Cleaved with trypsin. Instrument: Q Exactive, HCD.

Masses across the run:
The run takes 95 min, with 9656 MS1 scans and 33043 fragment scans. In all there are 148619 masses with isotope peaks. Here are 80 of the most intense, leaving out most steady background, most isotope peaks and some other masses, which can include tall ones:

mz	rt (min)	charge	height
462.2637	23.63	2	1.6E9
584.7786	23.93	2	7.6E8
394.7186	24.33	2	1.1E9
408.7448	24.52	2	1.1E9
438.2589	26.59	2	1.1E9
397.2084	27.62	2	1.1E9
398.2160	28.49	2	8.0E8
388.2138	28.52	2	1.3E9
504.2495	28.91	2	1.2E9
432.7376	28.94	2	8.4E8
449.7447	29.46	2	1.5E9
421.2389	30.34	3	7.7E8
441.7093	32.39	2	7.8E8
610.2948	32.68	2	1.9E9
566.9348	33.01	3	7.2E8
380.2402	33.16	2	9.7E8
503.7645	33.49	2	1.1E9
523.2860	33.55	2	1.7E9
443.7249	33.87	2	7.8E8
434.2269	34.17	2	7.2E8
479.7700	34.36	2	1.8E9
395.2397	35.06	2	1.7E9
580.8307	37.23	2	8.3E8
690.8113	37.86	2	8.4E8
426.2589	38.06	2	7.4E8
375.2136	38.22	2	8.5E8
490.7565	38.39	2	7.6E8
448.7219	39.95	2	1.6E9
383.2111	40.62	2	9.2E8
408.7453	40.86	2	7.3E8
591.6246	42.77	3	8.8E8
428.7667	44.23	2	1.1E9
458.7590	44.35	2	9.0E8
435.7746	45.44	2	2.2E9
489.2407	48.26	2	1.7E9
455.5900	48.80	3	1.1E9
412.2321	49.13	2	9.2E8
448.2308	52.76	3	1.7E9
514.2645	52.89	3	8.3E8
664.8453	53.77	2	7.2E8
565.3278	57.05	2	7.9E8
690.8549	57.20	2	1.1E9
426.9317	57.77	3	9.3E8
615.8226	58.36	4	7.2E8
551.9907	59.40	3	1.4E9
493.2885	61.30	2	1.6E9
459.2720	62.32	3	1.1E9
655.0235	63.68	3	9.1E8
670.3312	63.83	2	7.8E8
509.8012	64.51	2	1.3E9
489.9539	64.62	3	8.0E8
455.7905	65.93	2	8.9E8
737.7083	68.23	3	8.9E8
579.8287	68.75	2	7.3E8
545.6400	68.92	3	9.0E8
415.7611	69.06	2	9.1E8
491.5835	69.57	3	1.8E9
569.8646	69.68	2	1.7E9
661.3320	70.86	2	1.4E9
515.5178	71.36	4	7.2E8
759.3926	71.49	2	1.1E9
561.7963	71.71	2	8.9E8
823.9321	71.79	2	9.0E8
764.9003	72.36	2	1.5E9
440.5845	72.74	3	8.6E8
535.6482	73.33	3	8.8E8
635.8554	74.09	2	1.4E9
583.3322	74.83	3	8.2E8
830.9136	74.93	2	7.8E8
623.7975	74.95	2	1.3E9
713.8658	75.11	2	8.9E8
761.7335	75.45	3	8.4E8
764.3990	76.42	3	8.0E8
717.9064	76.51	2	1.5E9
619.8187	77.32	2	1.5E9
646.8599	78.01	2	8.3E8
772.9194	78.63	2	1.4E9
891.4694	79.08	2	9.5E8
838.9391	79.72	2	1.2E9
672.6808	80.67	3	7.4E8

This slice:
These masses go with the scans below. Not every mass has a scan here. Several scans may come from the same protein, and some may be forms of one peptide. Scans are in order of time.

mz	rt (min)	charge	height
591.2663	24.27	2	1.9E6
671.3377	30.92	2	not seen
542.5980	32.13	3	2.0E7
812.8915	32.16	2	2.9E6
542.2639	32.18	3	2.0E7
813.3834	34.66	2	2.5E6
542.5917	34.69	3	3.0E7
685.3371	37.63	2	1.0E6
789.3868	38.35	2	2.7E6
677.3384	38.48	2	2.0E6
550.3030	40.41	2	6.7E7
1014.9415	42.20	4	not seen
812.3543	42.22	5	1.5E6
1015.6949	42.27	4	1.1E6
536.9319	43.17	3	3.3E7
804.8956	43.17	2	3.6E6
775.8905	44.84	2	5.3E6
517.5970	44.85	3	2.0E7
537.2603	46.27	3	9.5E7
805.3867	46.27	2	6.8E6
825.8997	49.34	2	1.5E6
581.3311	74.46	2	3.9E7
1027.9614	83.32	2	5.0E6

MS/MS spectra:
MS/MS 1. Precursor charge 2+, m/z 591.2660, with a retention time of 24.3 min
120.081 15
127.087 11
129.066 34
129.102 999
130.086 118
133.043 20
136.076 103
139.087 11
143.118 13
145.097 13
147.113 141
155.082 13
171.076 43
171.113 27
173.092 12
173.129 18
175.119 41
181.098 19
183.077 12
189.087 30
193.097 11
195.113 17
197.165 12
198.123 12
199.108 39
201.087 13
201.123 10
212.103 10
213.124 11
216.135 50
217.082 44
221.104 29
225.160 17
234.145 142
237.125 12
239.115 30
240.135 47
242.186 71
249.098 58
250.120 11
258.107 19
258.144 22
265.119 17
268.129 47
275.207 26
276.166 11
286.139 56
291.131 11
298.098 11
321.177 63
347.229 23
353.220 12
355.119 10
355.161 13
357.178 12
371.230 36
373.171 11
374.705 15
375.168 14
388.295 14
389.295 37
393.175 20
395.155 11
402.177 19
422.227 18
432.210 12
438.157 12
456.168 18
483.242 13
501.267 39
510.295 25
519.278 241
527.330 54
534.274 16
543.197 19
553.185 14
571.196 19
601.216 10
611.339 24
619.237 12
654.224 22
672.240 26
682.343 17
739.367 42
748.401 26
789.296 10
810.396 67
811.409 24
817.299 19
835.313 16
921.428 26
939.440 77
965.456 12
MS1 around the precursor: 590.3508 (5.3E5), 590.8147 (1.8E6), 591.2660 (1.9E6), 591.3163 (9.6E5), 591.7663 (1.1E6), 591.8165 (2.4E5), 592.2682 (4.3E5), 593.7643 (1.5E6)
Identified fragments: y1-H2O (129.102); y2 (234.145); y1 (147.113); y1-NH3 (130.086); immonium Y (136.076); y2-H2O (216.135); b2 (217.082); a2 (189.087); b6 (672.240); y6 (748.401); y4 (510.295); y5 (611.339); y3 (347.229); b6-H2O (654.224); immonium C(cam) (133.043); a5 (543.197); b5 (571.196); int(HTY) (402.177); b7-H2O (817.299); int(GC[Carbamidomethyl]HT) (456.168); b7 (835.313); y6²⁺ (374.705); b5-H2O (553.185); y8 (965.456); int(GC[Carbamidomethyl]H) (355.119)
Proposed peptide: TDGC[Carbamidomethyl]HTYLSK
Probability: 0.99
Likely interfering peptide: LKEAGYPTSSK (2+, m/z 590.81): b2 (242.186); y3 (321.177); b3 (371.230); y4 (422.227); y5 (519.278); y6 (682.343); y7 (739.367); y8 (810.396); y9 (939.440)

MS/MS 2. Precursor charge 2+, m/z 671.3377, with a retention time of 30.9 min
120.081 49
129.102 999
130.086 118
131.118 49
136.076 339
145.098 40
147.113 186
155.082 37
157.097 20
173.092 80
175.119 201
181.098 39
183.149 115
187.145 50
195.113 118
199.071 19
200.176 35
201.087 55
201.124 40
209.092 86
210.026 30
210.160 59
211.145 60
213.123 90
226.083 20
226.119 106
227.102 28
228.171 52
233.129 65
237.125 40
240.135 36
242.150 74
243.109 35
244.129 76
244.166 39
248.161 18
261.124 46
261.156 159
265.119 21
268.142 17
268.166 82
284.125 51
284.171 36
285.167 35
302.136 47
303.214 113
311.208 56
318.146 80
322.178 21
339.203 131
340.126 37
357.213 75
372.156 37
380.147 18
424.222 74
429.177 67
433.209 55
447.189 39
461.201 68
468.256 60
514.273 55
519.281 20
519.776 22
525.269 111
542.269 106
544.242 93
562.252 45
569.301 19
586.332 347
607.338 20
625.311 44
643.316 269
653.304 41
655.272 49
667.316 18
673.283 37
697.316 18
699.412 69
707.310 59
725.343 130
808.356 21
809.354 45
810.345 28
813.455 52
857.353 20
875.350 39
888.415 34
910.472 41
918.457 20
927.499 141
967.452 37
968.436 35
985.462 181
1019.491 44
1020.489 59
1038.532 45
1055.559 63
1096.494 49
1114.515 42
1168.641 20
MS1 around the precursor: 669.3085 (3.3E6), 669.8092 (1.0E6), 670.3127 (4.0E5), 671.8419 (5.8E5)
Identified fragments: y1-H2O (129.102); immonium Y (136.076); y1 (147.113); y8 (985.462); y2 (261.156); b3-H2O (339.203); y6 (725.343); y1-NH3 (130.086); y4 (525.269); int(PYG) (318.146); y2-NH3 (244.129); b3 (357.213); y3 (424.222); int(PYGE[Methyl]) (461.201); b2-NH3 (211.145); b2-H2O (210.160); b2 (228.171); int(GE[Methyl]T-H2O) (284.125); y9-H2O (1096.494); int(GE[Methyl]T) (302.136); int(PYGE[Methyl]T) (562.252); y9 (1114.515); int(EPYG) (447.189); y8-H2O (967.452); y8-NH3 (968.436); a2 (200.176); y7 (888.415); b8 (918.457)
Proposed peptide: KVEPYGE[Methyl]TYNK
Probability: 0.85
Not ruled out: another sequence or form - 0.15

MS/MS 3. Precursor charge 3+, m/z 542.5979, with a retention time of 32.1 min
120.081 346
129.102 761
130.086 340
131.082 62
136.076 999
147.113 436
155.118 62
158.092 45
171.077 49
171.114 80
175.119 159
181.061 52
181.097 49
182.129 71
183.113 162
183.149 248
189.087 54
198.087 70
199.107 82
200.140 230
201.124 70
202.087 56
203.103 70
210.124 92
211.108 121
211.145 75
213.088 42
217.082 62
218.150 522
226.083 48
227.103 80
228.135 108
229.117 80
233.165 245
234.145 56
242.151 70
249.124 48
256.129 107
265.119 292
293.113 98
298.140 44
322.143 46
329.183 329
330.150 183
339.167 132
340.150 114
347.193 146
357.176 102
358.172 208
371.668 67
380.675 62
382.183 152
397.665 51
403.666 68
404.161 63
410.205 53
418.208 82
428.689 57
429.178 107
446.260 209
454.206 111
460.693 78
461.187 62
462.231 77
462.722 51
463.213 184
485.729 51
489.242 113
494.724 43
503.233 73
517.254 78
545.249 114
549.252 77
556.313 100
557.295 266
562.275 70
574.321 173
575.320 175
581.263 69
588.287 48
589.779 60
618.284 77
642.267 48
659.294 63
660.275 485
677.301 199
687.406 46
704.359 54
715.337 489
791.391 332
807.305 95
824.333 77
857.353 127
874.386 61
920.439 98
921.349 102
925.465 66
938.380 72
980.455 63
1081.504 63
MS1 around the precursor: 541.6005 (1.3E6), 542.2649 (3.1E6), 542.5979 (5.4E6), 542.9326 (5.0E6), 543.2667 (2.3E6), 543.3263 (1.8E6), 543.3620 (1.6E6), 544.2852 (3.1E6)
Identified fragments: immonium Y (136.076); y1-H2O (129.102); y2 (218.150); b5-NH3 (660.275); y1 (147.113); y1-NH3 (130.086); y3-H2O (329.183); y5-NH3 (557.295); y2-H2O (200.140); y4 (446.260); b5 (677.301); b5-H2O²⁺ (330.150); y5+i (575.320); y5 (574.321); b3-NH3 (382.183); y3 (347.193); int(QVE-H2O) (339.167); int(VE-H2O) (211.108); b4-NH3 (545.249); int(NI) (228.135); b7-NH3 (921.349); int(QVE) (357.176); y5-H2O (556.313); b6-NH3 (807.305); int(VE) (229.117); b7-H2O²⁺ (460.693); b6 (824.333); int(M[Oxidation]NIQ) (503.233); b7 (938.380); b4 (562.275); y2-NH3 (201.124); int(IQ) (242.151); b9-H2O²⁺ (581.263); b6-H2O²⁺ (403.666); b6-NH3²⁺ (404.161); b5-H2O (659.294); b7-CH4SO (874.386); b2-NH3 (226.083); y6 (687.406)
Proposed peptide: QNRYDM[Oxidation]NIQVEAK via the M+1 peak
Probability: 0.99

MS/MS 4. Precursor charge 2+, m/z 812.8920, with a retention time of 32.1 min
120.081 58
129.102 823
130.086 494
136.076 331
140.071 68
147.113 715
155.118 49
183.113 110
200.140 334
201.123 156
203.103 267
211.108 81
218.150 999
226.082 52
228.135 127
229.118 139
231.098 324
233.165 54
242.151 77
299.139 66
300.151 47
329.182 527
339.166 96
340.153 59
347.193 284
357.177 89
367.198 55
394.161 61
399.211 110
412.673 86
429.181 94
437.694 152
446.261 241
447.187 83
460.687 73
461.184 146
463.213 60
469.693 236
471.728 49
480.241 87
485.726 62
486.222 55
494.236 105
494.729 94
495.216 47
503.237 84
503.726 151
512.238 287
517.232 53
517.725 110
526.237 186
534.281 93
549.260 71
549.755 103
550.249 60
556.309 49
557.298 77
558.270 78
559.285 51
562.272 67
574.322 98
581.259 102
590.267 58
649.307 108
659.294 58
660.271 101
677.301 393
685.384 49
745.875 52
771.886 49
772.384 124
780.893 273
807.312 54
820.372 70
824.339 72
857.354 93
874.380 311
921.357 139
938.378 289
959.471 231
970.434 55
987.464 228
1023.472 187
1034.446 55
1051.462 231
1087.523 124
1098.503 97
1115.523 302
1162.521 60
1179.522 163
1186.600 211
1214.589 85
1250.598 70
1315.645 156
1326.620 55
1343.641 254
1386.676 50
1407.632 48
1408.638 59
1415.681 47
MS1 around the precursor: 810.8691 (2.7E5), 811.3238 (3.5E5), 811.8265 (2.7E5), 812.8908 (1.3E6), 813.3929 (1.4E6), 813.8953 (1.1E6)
Identified fragments: y2 (218.150); y1-H2O (129.102); y1 (147.113); y3-H2O (329.182); y1-NH3 (130.086); b5 (677.301); y2-H2O (200.140); immonium Y (136.076); b7-CH4SO (874.380); b9-CH4SO (1115.523); b7 (938.378); y3 (347.193); precursor-CH4SO²⁺ (780.893); b11-CH4SO (1343.641); y4 (446.261); b7²⁺ (469.693); b8 (1051.462); b8-CH4SO (987.464); a8 (1023.472); b8²⁺ (526.237); b9 (1179.522); y2-NH3 (201.123); b7-NH3²⁺ (461.184); int(VE) (229.118); b7-NH3 (921.357); int(NI) (228.135); b8-NH3²⁺ (517.725); b3 (399.211); a5 (649.307); b9-H2O²⁺ (581.259); b5-NH3 (660.271); y5 (574.322); int(QVE-H2O) (339.166); a4 (534.281); int(QVE) (357.177); b6²⁺ (412.673); b10-CH4SO (1214.589); int(VE-H2O) (211.108); int(IQ) (242.151); y5-NH3 (557.298); b7-H2O²⁺ (460.687); b6 (824.339); b4 (562.272); b11+i (1408.638); b5-H2O (659.294); b9²⁺ (590.267); b8-NH3 (1034.446); b6-NH3 (807.312); b8-H2O²⁺ (517.232); b2-NH3 (226.082); y5-H2O (556.309); b11 (1407.632)
Proposed peptide: QNRYDM[Oxidation]NIQVEAK
Probability: 0.99

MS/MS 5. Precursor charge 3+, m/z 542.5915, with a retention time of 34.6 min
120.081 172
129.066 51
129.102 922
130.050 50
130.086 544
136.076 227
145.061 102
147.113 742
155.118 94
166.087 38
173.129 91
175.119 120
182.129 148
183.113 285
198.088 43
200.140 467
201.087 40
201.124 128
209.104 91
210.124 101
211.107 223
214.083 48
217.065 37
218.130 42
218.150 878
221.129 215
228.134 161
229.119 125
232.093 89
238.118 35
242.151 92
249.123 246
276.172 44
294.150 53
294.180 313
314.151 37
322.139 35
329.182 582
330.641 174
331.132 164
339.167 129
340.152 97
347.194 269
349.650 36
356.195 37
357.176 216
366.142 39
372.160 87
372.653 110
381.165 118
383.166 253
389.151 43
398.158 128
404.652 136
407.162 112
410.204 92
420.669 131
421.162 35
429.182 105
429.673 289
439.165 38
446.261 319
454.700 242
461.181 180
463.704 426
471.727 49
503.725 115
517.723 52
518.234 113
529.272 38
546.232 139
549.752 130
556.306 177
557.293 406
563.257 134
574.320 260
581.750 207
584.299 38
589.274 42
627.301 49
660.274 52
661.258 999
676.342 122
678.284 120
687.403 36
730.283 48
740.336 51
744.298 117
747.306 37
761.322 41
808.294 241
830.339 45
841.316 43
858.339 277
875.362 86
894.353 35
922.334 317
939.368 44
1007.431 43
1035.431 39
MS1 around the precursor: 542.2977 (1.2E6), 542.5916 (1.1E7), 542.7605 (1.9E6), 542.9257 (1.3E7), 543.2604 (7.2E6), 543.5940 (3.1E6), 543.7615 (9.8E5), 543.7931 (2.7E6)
Compared with scan 4, the neutral mass is about 0.98 Da heavier. Recurring here: that scan's y1, y2, y3, y4 and y5. Shifted by that mass: scan 4's b4 to 563.257, b5 to 678.284, b7 to 939.368.
Identified fragments: b5-NH3 (661.258); y1-H2O (129.102); y2 (218.150); y1 (147.113); y3-H2O (329.182); y1-NH3 (130.086); y2-H2O (200.140); y5-NH3 (557.293); y4 (446.261); b7-NH3 (922.334); y3 (347.194); y5 (574.320); b3-NH3 (383.166); b6-NH3 (808.294); immonium Y (136.076); int(VE-H2O) (211.107); int(QVE) (357.176); b9-H2O²⁺ (581.750); b7-H2O²⁺ (461.181); y5-H2O (556.306); b5-H2O²⁺ (330.641); b5-NH3²⁺ (331.132); int(NI) (228.134); b4-NH3 (546.232); b6-NH3²⁺ (404.652); b4 (563.257); int(QVE-H2O) (339.167); y2-NH3 (201.124); int(VE) (229.119); b5 (678.284); int(IQ) (242.151); b7-CH4SO (875.362); b8-H2O²⁺ (517.723); b5-H2O (660.274); b12²⁺ (740.336); b7 (939.368); b6-CH4SO (761.322); int(EA) (201.087); b8-NH3 (1035.431); int(NIQ) (356.195); y6 (687.403)
Proposed peptide: QN[Deamidated]RYDM[Oxidation]NIQVEAK
Probability: 0.99

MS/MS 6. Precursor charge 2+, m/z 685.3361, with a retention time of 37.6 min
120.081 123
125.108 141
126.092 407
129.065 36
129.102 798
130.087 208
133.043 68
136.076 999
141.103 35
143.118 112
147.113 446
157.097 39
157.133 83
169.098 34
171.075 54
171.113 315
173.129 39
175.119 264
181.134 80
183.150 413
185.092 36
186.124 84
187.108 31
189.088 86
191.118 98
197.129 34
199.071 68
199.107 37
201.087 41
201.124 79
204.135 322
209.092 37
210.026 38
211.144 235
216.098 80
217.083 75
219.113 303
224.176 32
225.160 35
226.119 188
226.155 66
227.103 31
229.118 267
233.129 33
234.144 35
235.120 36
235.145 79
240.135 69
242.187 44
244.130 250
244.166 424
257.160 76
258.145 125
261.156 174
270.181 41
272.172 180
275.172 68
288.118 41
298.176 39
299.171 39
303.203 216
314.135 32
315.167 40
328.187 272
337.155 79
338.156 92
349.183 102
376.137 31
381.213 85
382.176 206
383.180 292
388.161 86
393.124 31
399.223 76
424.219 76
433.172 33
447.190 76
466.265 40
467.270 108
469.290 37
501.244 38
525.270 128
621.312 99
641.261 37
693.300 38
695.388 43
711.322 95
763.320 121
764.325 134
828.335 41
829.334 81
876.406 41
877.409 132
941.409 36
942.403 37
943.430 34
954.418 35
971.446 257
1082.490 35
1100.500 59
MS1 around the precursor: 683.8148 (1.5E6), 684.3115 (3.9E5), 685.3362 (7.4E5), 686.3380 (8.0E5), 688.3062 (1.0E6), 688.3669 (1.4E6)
Against scan 2, the neutral mass is about 28.00 Da heavier. Shared peaks include scan 2's y1, y2, y3 and y4.
Identified fragments: immonium Y (136.076); y1-H2O (129.102); y1 (147.113); b1 (171.113); y8 (971.446); y2-NH3 (244.130); y1-NH3 (130.087); y2 (261.156); y4 (525.270); a1 (143.118); y6 (711.322); b3-H2O (381.213); b3 (399.223); int(EPYG) (447.190); y3 (424.219); y9 (1100.500); a2 (242.187); b2 (270.181); int(GET) (288.118); y8-NH3 (954.418); y9-H2O (1082.490)
Proposed peptide: [Acetyl]-KVEPYGETYNK
Probability: 0.80
Not ruled out: another sequence or form - 0.20

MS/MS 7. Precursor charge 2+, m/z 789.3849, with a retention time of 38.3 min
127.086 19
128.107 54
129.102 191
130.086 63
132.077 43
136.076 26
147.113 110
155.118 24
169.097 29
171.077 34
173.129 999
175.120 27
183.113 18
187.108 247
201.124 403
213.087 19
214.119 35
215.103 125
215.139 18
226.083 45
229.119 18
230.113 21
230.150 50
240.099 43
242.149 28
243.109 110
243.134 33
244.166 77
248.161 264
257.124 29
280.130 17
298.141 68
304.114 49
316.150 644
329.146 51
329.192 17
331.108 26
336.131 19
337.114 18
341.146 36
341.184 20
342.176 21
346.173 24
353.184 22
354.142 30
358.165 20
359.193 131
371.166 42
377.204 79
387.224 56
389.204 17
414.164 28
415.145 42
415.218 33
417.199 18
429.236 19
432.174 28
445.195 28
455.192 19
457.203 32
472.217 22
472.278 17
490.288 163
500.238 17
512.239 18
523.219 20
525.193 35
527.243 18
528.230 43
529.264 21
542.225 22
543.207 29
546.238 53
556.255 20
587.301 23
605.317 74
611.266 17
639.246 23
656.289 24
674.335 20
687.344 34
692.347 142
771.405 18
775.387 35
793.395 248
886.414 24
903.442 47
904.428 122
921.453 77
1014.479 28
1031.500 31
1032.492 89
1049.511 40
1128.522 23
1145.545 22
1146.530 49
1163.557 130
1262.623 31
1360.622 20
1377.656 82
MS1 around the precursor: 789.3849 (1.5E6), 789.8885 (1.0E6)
Identified fragments: a2 (173.129); b3 (316.150); b2 (201.124); y2 (248.161); y7 (793.395); int(VD-CO) (187.108); y1-H2O (129.102); y4 (490.288); y6 (692.347); y3-H2O (359.193); y10 (1163.557); int(VD) (215.103); y8-NH3 (904.428); y1 (147.113); int(NQ) (243.109); y9-NH3 (1032.492); y12 (1377.656); y3 (377.204); y8 (921.453); y5 (605.317); b3-H2O (298.141); y1-NH3 (130.086); a4 (387.224); int(DVN) (329.146); y2-H2O (230.150); y10-NH3 (1146.530); int(TSD) (304.114); y8-H2O (903.442); int(NQQ) (371.166); y9 (1049.511); y7-H2O (775.387); int(VN) (214.119); int(LE) (243.134); b4 (415.218); int(DVNQ) (457.203); y11 (1262.623); y9-H2O (1031.500); int(QQ) (257.124); int(QTSD) (432.174); int(SDLE) (445.195); y5-H2O (587.301); y10-H2O (1145.545); int(NQQT) (472.217); int(QT) (230.113); b5 (529.264); int(VNQ) (342.176); y6-H2O (674.335); y12-NH3 (1360.622); b5-NH3 (512.239); b2-H2O (183.113); int(TSDL) (417.199); int(LE-CO) (215.139); int(DL) (229.119); y4-H2O (472.278)
Proposed peptide: TVDVNQQTSDLETK
Probability: 0.99

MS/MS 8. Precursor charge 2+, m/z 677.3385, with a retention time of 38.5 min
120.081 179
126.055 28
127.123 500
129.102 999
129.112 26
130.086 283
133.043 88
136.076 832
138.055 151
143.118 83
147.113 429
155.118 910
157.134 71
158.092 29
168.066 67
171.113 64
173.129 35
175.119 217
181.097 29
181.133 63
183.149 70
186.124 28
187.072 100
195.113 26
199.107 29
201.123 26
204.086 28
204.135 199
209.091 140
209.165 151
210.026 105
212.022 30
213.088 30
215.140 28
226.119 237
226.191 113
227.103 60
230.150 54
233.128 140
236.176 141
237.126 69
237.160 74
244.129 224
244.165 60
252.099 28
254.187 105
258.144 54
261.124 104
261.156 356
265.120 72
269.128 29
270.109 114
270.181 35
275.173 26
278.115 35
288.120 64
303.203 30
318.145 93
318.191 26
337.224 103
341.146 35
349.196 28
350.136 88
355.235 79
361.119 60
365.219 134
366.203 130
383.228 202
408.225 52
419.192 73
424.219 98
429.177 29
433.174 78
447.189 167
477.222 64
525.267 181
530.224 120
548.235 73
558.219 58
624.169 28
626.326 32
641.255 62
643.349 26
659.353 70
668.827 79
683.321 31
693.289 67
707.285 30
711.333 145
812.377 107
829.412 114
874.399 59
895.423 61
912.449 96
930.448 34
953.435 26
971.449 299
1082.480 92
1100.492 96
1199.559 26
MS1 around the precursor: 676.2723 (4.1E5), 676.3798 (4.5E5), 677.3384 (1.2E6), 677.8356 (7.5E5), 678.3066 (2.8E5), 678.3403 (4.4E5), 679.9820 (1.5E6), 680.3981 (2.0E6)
Compared with scan 2, this peptide measures about 12.00 Da heavier. Recurring here: scan 2's y1, y2, y3 and y4.
Identified fragments: y1-H2O (129.102); b1 (155.118); immonium Y (136.076); a1 (127.123); y1 (147.113); y2 (261.156); y8 (971.449); y1-NH3 (130.086); y2-NH3 (244.129); b3 (383.228); y4 (525.267); int(EPYG) (447.189); y6 (711.333); b2-H2O (236.176); int(PY-CO) (233.128); int(EP-H2O) (209.091); b3-H2O (365.219); b3-NH3 (366.203); b7 (829.412); int(GET-H2O) (270.109); a2 (226.191); b7-NH3 (812.377); b2 (254.187); int(PY) (261.124); int(GE) (187.072); y3 (424.219); b8-H2O (912.449); y9 (1100.492); int(PYG) (318.145); y9-H2O (1082.480); int(YGE) (350.136); precursor-NH3²⁺ (668.827); a3 (355.235); b2-NH3 (237.160); int(PYGET) (548.235); int(TY) (265.120); int(TY-CO) (237.126); y8-H2O²⁺ (477.222); int(GET) (288.120); int(EP) (227.103); y7 (874.399); int(YN) (278.115); b5-NH3 (626.326); int(EP-CO) (199.107); y8-H2O (953.435); y10 (1199.559); b5 (643.349)
Proposed peptide: [Delta:H(2)C(2)]-KVEPYGETYNK
Probability: 0.90

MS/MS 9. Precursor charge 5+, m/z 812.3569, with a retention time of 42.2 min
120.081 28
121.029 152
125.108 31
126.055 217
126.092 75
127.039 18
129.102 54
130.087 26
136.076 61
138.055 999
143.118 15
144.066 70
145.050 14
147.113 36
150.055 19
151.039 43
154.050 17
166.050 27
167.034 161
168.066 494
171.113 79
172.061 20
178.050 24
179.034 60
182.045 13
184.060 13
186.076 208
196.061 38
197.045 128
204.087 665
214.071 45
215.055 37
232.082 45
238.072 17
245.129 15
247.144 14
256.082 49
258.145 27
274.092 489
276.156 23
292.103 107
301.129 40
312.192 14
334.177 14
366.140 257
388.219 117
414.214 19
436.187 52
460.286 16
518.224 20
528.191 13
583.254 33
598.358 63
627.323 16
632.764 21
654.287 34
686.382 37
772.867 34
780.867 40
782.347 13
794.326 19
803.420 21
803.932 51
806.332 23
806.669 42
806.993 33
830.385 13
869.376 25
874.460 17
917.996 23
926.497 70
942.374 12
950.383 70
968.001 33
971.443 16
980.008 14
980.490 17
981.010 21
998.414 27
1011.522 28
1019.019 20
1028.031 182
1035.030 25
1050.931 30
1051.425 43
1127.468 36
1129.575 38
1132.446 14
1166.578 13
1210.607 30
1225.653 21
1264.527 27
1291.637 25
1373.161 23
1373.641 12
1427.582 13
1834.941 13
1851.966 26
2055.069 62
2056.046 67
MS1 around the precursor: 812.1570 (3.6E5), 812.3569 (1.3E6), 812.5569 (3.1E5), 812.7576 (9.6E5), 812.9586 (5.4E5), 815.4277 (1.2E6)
Identified fragments: ox HexNAc fragment (138.055); ox HexNAc (204.087); ox HexNAc-2H2O (168.066); ox NeuAc-H2O (274.092); ox HexHexNAc (366.140); ox HexNAc-H2O (186.076); Y1²⁺ (1028.031); ox NeuAc (292.103); ox HexNAc fragment (144.066); Y0²⁺ (926.497); Y1 (2055.069); immonium Y (136.076); y1-H2O (129.102); b14-NH3²⁺ (780.867); b2 (301.129); Y2²⁺ (1129.575); y6 (686.382); y1 (147.113); y9 (1011.522); y1-NH3 (130.087); Y0 (1851.966); y11 (1225.653); b3 (414.214); y8 (874.460); y4 (460.286); b5 (627.323); ox Hex2HexNAc (528.191)
Proposed peptide: YHLN[Glycan:HexNAc4Hex5NeuAc2]VTLHSTPEANKK via the M+1 peak
Probability: 0.90

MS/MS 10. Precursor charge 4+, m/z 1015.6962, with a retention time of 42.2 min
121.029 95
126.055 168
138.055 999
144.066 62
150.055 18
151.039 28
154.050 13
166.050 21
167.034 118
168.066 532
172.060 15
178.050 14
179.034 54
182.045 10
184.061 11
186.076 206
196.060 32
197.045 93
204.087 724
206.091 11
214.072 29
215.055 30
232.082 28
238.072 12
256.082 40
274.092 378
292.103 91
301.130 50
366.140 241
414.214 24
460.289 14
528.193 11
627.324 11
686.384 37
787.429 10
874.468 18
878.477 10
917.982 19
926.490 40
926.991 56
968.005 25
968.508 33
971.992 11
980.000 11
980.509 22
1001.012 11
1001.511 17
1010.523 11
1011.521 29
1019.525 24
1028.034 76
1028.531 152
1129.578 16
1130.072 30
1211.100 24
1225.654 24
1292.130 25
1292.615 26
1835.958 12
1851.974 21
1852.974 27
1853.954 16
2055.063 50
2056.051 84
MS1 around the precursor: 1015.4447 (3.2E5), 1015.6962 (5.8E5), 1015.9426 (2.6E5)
Identified fragments: ox HexNAc fragment (138.055); ox HexNAc (204.087); ox HexNAc-2H2O (168.066); ox NeuAc-H2O (274.092); ox HexHexNAc (366.140); ox HexNAc-H2O (186.076); Y1²⁺+i (1028.531); ox NeuAc (292.103); Y1+i (2056.051); Y1²⁺ (1028.034); ox HexNAc fragment (144.066); Y0²⁺+i (926.991); b2 (301.130); Y1 (2055.063); Y0²⁺ (926.490); y6 (686.384); Y2²⁺+i (1130.072); y9 (1011.521); Y0+i (1852.974); y11 (1225.654); b3 (414.214); Y0 (1851.974); y8 (874.468); Y2²⁺ (1129.578); y4 (460.289); ox Hex2HexNAc (528.193); b5 (627.324); y7 (787.429)
Proposed peptide: YHLNVTLHSTPEANKK, glycosylated (about 2206 Da of glycan, composition uncertain), taking the precursor as the M+2 isotope peak
Probability: 0.90

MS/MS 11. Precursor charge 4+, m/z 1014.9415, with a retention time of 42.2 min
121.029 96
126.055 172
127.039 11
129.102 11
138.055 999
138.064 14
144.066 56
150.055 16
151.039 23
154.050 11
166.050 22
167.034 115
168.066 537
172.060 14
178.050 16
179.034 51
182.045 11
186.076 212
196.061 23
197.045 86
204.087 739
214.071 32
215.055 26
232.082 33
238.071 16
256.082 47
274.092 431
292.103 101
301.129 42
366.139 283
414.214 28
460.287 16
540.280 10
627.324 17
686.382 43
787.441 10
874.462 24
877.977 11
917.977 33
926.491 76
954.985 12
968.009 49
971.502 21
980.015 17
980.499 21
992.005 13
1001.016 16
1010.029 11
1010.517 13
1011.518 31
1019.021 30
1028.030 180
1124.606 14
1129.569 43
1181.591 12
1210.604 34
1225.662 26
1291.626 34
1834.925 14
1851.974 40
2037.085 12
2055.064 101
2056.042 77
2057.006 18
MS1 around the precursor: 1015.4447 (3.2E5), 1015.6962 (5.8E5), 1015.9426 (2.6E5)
Identified fragments: ox HexNAc fragment (138.055); ox HexNAc (204.087); ox HexNAc-2H2O (168.066); ox NeuAc-H2O (274.092); ox HexHexNAc (366.139); ox HexNAc-H2O (186.076); Y1²⁺ (1028.030); Y1 (2055.064); ox NeuAc (292.103); Y0²⁺ (926.491); ox HexNAc fragment (144.066); y6 (686.382); Y2²⁺ (1129.569); b2 (301.129); Y0 (1851.974); Y3²⁺ (1210.604); Y4²⁺ (1291.626); y9 (1011.518); b3 (414.214); y11 (1225.662); y8 (874.462); b5 (627.324); y4 (460.287); y10 (1124.606); y1-H2O (129.102); int(PEANK) (540.280)
Proposed peptide: YHLN[Glycan:HexNAc4Hex5NeuAc2]VTLHSTPEANKK
Probability: 0.90

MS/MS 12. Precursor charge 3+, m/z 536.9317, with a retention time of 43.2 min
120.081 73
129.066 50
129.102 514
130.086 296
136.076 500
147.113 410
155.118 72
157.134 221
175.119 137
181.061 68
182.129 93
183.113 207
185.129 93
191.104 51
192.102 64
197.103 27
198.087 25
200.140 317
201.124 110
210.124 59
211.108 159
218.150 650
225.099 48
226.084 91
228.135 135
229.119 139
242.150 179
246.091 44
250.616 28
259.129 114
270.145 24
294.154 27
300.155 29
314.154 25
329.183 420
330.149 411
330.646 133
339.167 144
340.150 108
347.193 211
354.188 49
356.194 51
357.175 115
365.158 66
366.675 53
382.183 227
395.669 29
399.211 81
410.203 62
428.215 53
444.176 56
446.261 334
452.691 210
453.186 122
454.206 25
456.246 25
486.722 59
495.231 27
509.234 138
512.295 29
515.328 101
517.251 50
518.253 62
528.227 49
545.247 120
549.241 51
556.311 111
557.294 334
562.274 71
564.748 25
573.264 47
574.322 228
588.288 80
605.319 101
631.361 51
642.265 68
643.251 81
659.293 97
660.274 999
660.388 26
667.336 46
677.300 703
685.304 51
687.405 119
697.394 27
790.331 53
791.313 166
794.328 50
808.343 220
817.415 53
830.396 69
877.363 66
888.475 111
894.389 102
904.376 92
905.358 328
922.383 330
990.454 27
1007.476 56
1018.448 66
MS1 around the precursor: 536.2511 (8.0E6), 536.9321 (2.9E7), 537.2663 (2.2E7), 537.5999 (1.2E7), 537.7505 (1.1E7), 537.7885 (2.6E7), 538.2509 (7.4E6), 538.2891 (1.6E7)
Against scan 4, the neutral mass is about 16.00 Da lighter. Recurring here: that scan's b3, b4, b5, y1, y2, y3, y4 and y5. Shifted by that mass: that scan's b6 to 808.343, b7 to 922.383.
Identified fragments: b5-NH3 (660.274); b5 (677.300); y2 (218.150); y1-H2O (129.102); immonium Y (136.076); y3-H2O (329.183); b5-H2O²⁺ (330.149); y1 (147.113); y5-NH3 (557.294); y4 (446.261); b7 (922.383); b7-NH3 (905.358); y2-H2O (200.140); y1-NH3 (130.086); y5 (574.322); b3-NH3 (382.183); b6 (808.343); y3 (347.193); b7-H2O²⁺ (452.691); int(IQ) (242.150); b6-NH3 (791.313); int(VE-H2O) (211.108); int(QVE-H2O) (339.167); int(VE) (229.119); b8-H2O²⁺ (509.234); int(NI) (228.135); b7-NH3²⁺ (453.186); b4-NH3 (545.247); y6 (687.405); int(QVE) (357.175); y5-H2O (556.311); y2-NH3 (201.124); a7 (894.389); b5-H2O (659.293); b7-H2O (904.376); b2-NH3 (226.084); b3 (399.211); b4 (562.274); b8-NH3 (1018.448); b6-H2O (790.331); int(QVEA) (428.215); b3-H2O²⁺ (191.104); int(NRYD) (549.241); int(NIQ) (356.194); b2-H2O (225.099); b9-H2O²⁺ (573.264); int(MN) (246.091); b6-H2O²⁺ (395.669); int(VEA) (300.155)
Proposed peptide: QNRYDMNIQVEAK
Probability: 0.99

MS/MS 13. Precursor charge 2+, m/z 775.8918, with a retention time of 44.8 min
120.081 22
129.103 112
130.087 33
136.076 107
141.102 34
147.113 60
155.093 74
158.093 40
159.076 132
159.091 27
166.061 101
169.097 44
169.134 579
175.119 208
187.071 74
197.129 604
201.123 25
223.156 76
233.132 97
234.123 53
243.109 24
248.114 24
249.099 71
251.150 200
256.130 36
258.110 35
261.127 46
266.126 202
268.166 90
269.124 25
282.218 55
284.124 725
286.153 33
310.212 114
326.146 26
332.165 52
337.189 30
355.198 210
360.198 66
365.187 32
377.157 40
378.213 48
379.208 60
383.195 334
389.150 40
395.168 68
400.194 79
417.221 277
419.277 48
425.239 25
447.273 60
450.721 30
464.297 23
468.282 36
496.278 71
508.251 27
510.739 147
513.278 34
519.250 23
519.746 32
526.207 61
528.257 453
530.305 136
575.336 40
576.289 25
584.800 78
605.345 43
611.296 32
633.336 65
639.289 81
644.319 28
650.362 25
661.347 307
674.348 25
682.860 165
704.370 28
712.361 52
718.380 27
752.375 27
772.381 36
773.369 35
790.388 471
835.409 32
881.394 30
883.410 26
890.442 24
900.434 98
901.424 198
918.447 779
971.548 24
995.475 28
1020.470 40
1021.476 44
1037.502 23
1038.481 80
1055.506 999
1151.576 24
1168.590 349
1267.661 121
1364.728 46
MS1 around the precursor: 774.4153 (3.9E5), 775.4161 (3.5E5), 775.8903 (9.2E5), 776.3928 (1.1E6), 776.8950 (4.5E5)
Identified fragments: y9 (1055.506); y8 (918.447); b3 (284.124); int(PV) (197.129); int(PV-CO) (169.134); y7 (790.388); y9²⁺ (528.257); y10 (1168.590); b4 (383.195); y6 (661.347); y4 (417.221); a4 (355.198); y1 (175.119); int(HQ) (266.126); int(IH) (251.150); y8-NH3 (901.424); y12²⁺ (682.860); y5 (530.305); a2 (159.076); y11 (1267.661); int(PVI) (310.212); y8-H2O (900.434); int(APV) (268.166); y9-NH3 (1038.481); y4-NH3 (400.194); y10²⁺ (584.800); int(IH-CO) (223.156); b2 (187.071); b5 (496.278); int(HQE) (395.168); y3 (360.198); b6 (633.336); int(HQEM) (526.207); int(IHQ) (379.208); int(PVIH) (447.273); b9 (1021.476); int(AP) (169.097); a6 (605.345); y1-NH3 (158.093); int(HQE-H2O) (377.157); int(QEM) (389.150); a3 (256.130); a5 (468.282); y7-H2O (772.381); y7-NH3 (773.369); int(QE) (258.110); int(AP-CO) (141.102); y5-NH3 (513.278); y2-NH3 (286.153); b4-H2O (365.187); y9-NH3²⁺ (519.746); y8-H2O²⁺ (450.721); int(PVIHQE) (704.370); y6-NH3 (644.319); y13²⁺ (718.380); int(IHQE) (508.251); y12-NH3²⁺ (674.348); y10-NH3²⁺ (576.289); int(GGQ) (243.109); b8 (890.442); y9-H2O²⁺ (519.250); y9-H2O (1037.502)
Proposed peptide: DAPVIHQEMIGGQR
Probability: 0.99

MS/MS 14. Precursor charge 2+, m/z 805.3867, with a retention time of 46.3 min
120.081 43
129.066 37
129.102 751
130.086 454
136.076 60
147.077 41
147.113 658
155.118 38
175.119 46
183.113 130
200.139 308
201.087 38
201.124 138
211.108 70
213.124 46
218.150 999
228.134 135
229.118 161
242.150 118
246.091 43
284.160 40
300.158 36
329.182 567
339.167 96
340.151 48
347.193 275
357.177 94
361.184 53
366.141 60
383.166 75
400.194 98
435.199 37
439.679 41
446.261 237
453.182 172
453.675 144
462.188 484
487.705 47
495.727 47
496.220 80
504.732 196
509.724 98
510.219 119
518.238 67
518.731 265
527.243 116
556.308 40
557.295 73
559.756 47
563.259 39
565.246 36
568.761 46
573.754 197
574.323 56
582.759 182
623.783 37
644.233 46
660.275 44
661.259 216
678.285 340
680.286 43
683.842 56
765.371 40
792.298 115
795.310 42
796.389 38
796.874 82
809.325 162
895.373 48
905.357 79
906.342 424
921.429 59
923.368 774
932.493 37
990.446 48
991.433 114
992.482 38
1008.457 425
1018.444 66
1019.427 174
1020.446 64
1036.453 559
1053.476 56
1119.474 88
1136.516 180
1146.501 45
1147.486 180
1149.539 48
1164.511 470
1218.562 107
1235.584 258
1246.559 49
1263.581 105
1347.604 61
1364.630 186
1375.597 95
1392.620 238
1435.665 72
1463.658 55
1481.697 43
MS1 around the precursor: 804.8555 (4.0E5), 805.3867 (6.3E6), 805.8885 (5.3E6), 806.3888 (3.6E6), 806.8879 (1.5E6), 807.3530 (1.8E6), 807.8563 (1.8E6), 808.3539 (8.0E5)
Compared with scan 12, this peptide measures about 0.99 Da heavier. Recurring here: that scan's y1, y2, y3, y4 and y5. Moved by the same mass: that scan's b3 to 400.194, b4 to 563.259, b5 to 678.285, b6 to 809.325, b7 to 923.368.
Identified fragments: y2 (218.150); b7 (923.368); y1-H2O (129.102); y1 (147.113); y3-H2O (329.182); b8 (1036.453); b7²⁺ (462.188); b9 (1164.511); y1-NH3 (130.086); a8 (1008.457); b7-NH3 (906.342); b5 (678.285); y2-H2O (200.139); y3 (347.193); b8²⁺ (518.731); a10 (1235.584); b11 (1392.620); y4 (446.261); b5-NH3 (661.259); b9-H2O²⁺ (573.754); a11 (1364.630); b9²⁺ (582.759); a9 (1136.516); b9-NH3 (1147.486); b8-NH3 (1019.427); b7-H2O²⁺ (453.182); b6 (809.325); int(VE) (229.118); b7-NH3²⁺ (453.675); y2-NH3 (201.124); int(NI) (228.134); b8-NH3²⁺ (510.219); int(IQ) (242.150); b6-NH3 (792.298); b10 (1263.581); b3 (400.194); b8-H2O²⁺ (509.724); int(QVE-H2O) (339.167); b11-NH3 (1375.597); int(QVE) (357.177); precursor-NH3²⁺ (796.874); b7-H2O (905.357); b3-NH3 (383.166); y5-NH3 (557.295); a12 (1435.665); int(VE-H2O) (211.108); b8-H2O (1018.444); immonium Y (136.076); y11²⁺ (683.842); y5 (574.323); b12 (1463.658); b10-NH3 (1246.559); a7 (895.373); b9-H2O (1146.501); b5-H2O (660.275); int(MN) (246.091); y12 (1481.697); y5-H2O (556.308); b4 (563.259); int(EA) (201.087); int(N[Deamidated]RY) (435.199); b10-NH3²⁺ (623.783); y8 (932.493); int(VEA) (300.158)
Proposed peptide: QN[Deamidated]RYDMNIQVEAK
Probability: 0.99

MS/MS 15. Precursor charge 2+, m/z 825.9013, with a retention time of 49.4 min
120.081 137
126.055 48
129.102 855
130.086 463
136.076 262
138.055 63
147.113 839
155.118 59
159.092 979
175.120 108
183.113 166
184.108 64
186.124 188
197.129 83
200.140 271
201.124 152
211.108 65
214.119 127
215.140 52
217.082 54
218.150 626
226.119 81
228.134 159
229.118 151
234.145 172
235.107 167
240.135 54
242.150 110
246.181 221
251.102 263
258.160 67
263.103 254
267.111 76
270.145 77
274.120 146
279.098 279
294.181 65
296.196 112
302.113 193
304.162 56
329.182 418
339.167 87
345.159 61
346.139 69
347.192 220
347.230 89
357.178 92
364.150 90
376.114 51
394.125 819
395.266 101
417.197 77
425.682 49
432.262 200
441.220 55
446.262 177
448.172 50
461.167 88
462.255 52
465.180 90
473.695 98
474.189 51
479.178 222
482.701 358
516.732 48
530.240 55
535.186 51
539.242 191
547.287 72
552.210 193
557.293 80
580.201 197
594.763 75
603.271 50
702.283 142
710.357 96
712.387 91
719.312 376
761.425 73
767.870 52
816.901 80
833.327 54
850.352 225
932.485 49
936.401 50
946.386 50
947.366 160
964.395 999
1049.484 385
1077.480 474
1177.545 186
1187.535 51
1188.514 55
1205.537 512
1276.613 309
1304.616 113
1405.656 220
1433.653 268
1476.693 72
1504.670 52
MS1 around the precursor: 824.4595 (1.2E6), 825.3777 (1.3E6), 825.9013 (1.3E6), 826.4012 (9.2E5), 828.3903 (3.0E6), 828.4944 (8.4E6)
Compared with scan 12, this peptide measures about 42.01 Da heavier. Recurring here: that scan's y1, y2, y3 and y4. Shifted by that mass: scan 12's b3 to 441.220, b5 to 719.312, b6 to 850.352, b7 to 964.395.
Identified fragments: b7 (964.395); y1-H2O (129.102); y1 (147.113); y2 (218.150); b9 (1205.537); b8 (1077.480); y1-NH3 (130.086); y3-H2O (329.182); a8 (1049.484); b5 (719.312); b7²⁺ (482.701); a10 (1276.613); int(YD) (279.098); y2-H2O (200.140); b11 (1433.653); int(YD-CO) (251.102); immonium Y (136.076); b6 (850.352); y3 (347.192); a11 (1405.656); b8²⁺ (539.242); a9 (1177.545); y4 (446.262); b7-NH3 (947.366); int(NI) (228.134); y2-NH3 (201.124); int(VE) (229.118); b5-NH3 (702.283); b10 (1304.616); int(IQ) (242.150); b7-H2O²⁺ (473.695); int(QVE) (357.178); int(QVE-H2O) (339.167); precursor-H2O²⁺ (816.901); y5-NH3 (557.293); b2-H2O (267.111); b9-NH3²⁺ (594.763); int(VE-H2O) (211.108); b9-NH3 (1188.514); b3 (441.220); b8-H2O²⁺ (530.240); b6-NH3 (833.327); b7-NH3²⁺ (474.189); b9-H2O (1187.535); a7 (936.401); b9²⁺ (603.271); b7-H2O (946.386); b6²⁺ (425.682); y8 (932.485)
Proposed peptide: [Acetyl]-QNRYDMNIQVEAK
Probability: 0.75
Not ruled out: another sequence or form - 0.25

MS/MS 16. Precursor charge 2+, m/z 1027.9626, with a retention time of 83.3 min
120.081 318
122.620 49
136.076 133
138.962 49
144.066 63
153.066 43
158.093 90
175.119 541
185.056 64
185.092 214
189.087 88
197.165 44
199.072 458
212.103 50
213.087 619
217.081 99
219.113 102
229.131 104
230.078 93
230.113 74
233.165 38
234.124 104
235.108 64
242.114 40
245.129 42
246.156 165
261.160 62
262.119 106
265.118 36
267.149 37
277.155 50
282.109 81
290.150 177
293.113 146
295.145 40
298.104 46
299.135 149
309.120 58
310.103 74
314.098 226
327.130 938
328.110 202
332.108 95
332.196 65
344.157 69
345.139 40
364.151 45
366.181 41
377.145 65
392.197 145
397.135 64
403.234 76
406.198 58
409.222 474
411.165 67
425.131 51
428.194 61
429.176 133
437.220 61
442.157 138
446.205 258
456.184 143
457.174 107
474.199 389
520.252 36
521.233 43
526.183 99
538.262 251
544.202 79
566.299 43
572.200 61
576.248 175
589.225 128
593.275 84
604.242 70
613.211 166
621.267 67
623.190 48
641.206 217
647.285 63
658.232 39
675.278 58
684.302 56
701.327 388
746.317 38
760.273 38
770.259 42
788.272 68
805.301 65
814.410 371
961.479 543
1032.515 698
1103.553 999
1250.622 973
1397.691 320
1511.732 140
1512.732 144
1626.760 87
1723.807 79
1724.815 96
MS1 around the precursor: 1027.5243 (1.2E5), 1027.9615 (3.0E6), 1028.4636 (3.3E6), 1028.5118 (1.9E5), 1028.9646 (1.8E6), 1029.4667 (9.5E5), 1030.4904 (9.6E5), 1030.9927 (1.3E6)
Identified fragments: y9 (1103.553); y10 (1250.622); int(PDN) (327.130); y8 (1032.515); int(DP) (213.087); y7 (961.479); y1 (175.119); y3 (409.222); b2-H2O (199.072); int(PDNF) (474.199); y5 (701.327); y6 (814.410); y11 (1397.691); immonium F (120.081); y4 (538.262); b3-H2O (314.098); b6-NH3 (641.206); int(DP-CO) (185.092); int(FAA) (290.150); y2 (246.156); int(YE) (293.113); y3-NH3 (392.197); y12+i (1512.732); y12 (1511.732); int(DPDN) (442.157); immonium Y (136.076); int(NF) (262.119); y2-NH3 (229.131); int(NF-CO) (234.124); int(FA) (219.113); b5-H2O (526.183); b2 (217.081); y14+i (1724.815); b3 (332.108); int(DN) (230.078); y1-NH3 (158.093); a2 (189.087); y13 (1626.760); y14 (1723.807); int(AAFL) (403.234); b7-NH3 (788.272); int(PDNFF) (621.267); int(AFL) (332.196); b7 (805.301); int(DNF) (377.145); int(YA) (235.108); int(FL) (261.160); int(FFAA) (437.220); int(LYE) (406.198); y5-NH3 (684.302); int(LY) (277.155); int(EYA) (364.151); y4-NH3 (521.233); int(FFA) (366.181); int(FF) (295.145); b6 (658.232); int(FL-CO) (233.165); int(FF-CO) (267.149); y4-H2O (520.252); int(YE-CO) (265.118)
Proposed peptide: DTDPDNFFAAFLYEYAR
Probability: 0.99

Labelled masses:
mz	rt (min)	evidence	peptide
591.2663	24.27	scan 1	TDGC[Carbamidomethyl]HTYLSK
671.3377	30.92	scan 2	KVEPYGE[Methyl]TYNK
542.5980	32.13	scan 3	QNRYDM[Oxidation]NIQVEAK via the M+1 peak
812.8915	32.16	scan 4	QNRYDM[Oxidation]NIQVEAK
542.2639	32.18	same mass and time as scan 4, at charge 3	QNRYDM[Oxidation]NIQVEAK
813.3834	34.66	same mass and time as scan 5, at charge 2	QN[Deamidated]RYDM[Oxidation]NIQVEAK
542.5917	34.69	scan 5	QN[Deamidated]RYDM[Oxidation]NIQVEAK
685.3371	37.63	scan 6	[Acetyl]-KVEPYGETYNK (uncertain)
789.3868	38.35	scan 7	TVDVNQQTSDLETK
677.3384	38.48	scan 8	[Delta:H(2)C(2)]-KVEPYGETYNK
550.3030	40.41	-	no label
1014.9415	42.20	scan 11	YHLN[Glycan:HexNAc4Hex5NeuAc2]VTLHSTPEANKK
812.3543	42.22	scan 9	YHLN[Glycan:HexNAc4Hex5NeuAc2]VTLHSTPEANKK via the M+1 peak
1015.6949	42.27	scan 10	YHLNVTLHSTPEANKK, glycosylated (about 2206 Da of glycan, composition uncertain), taking the precursor as the M+2 isotope peak
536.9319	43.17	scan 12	QNRYDMNIQVEAK
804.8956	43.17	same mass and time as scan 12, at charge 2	QNRYDMNIQVEAK
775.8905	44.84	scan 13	DAPVIHQEMIGGQR
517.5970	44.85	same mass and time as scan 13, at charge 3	DAPVIHQEMIGGQR
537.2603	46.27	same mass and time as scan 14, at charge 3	QN[Deamidated]RYDMNIQVEAK
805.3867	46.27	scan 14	QN[Deamidated]RYDMNIQVEAK
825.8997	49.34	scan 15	[Acetyl]-QNRYDMNIQVEAK (uncertain)
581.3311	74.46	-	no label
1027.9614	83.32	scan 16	DTDPDNFFAAFLYEYAR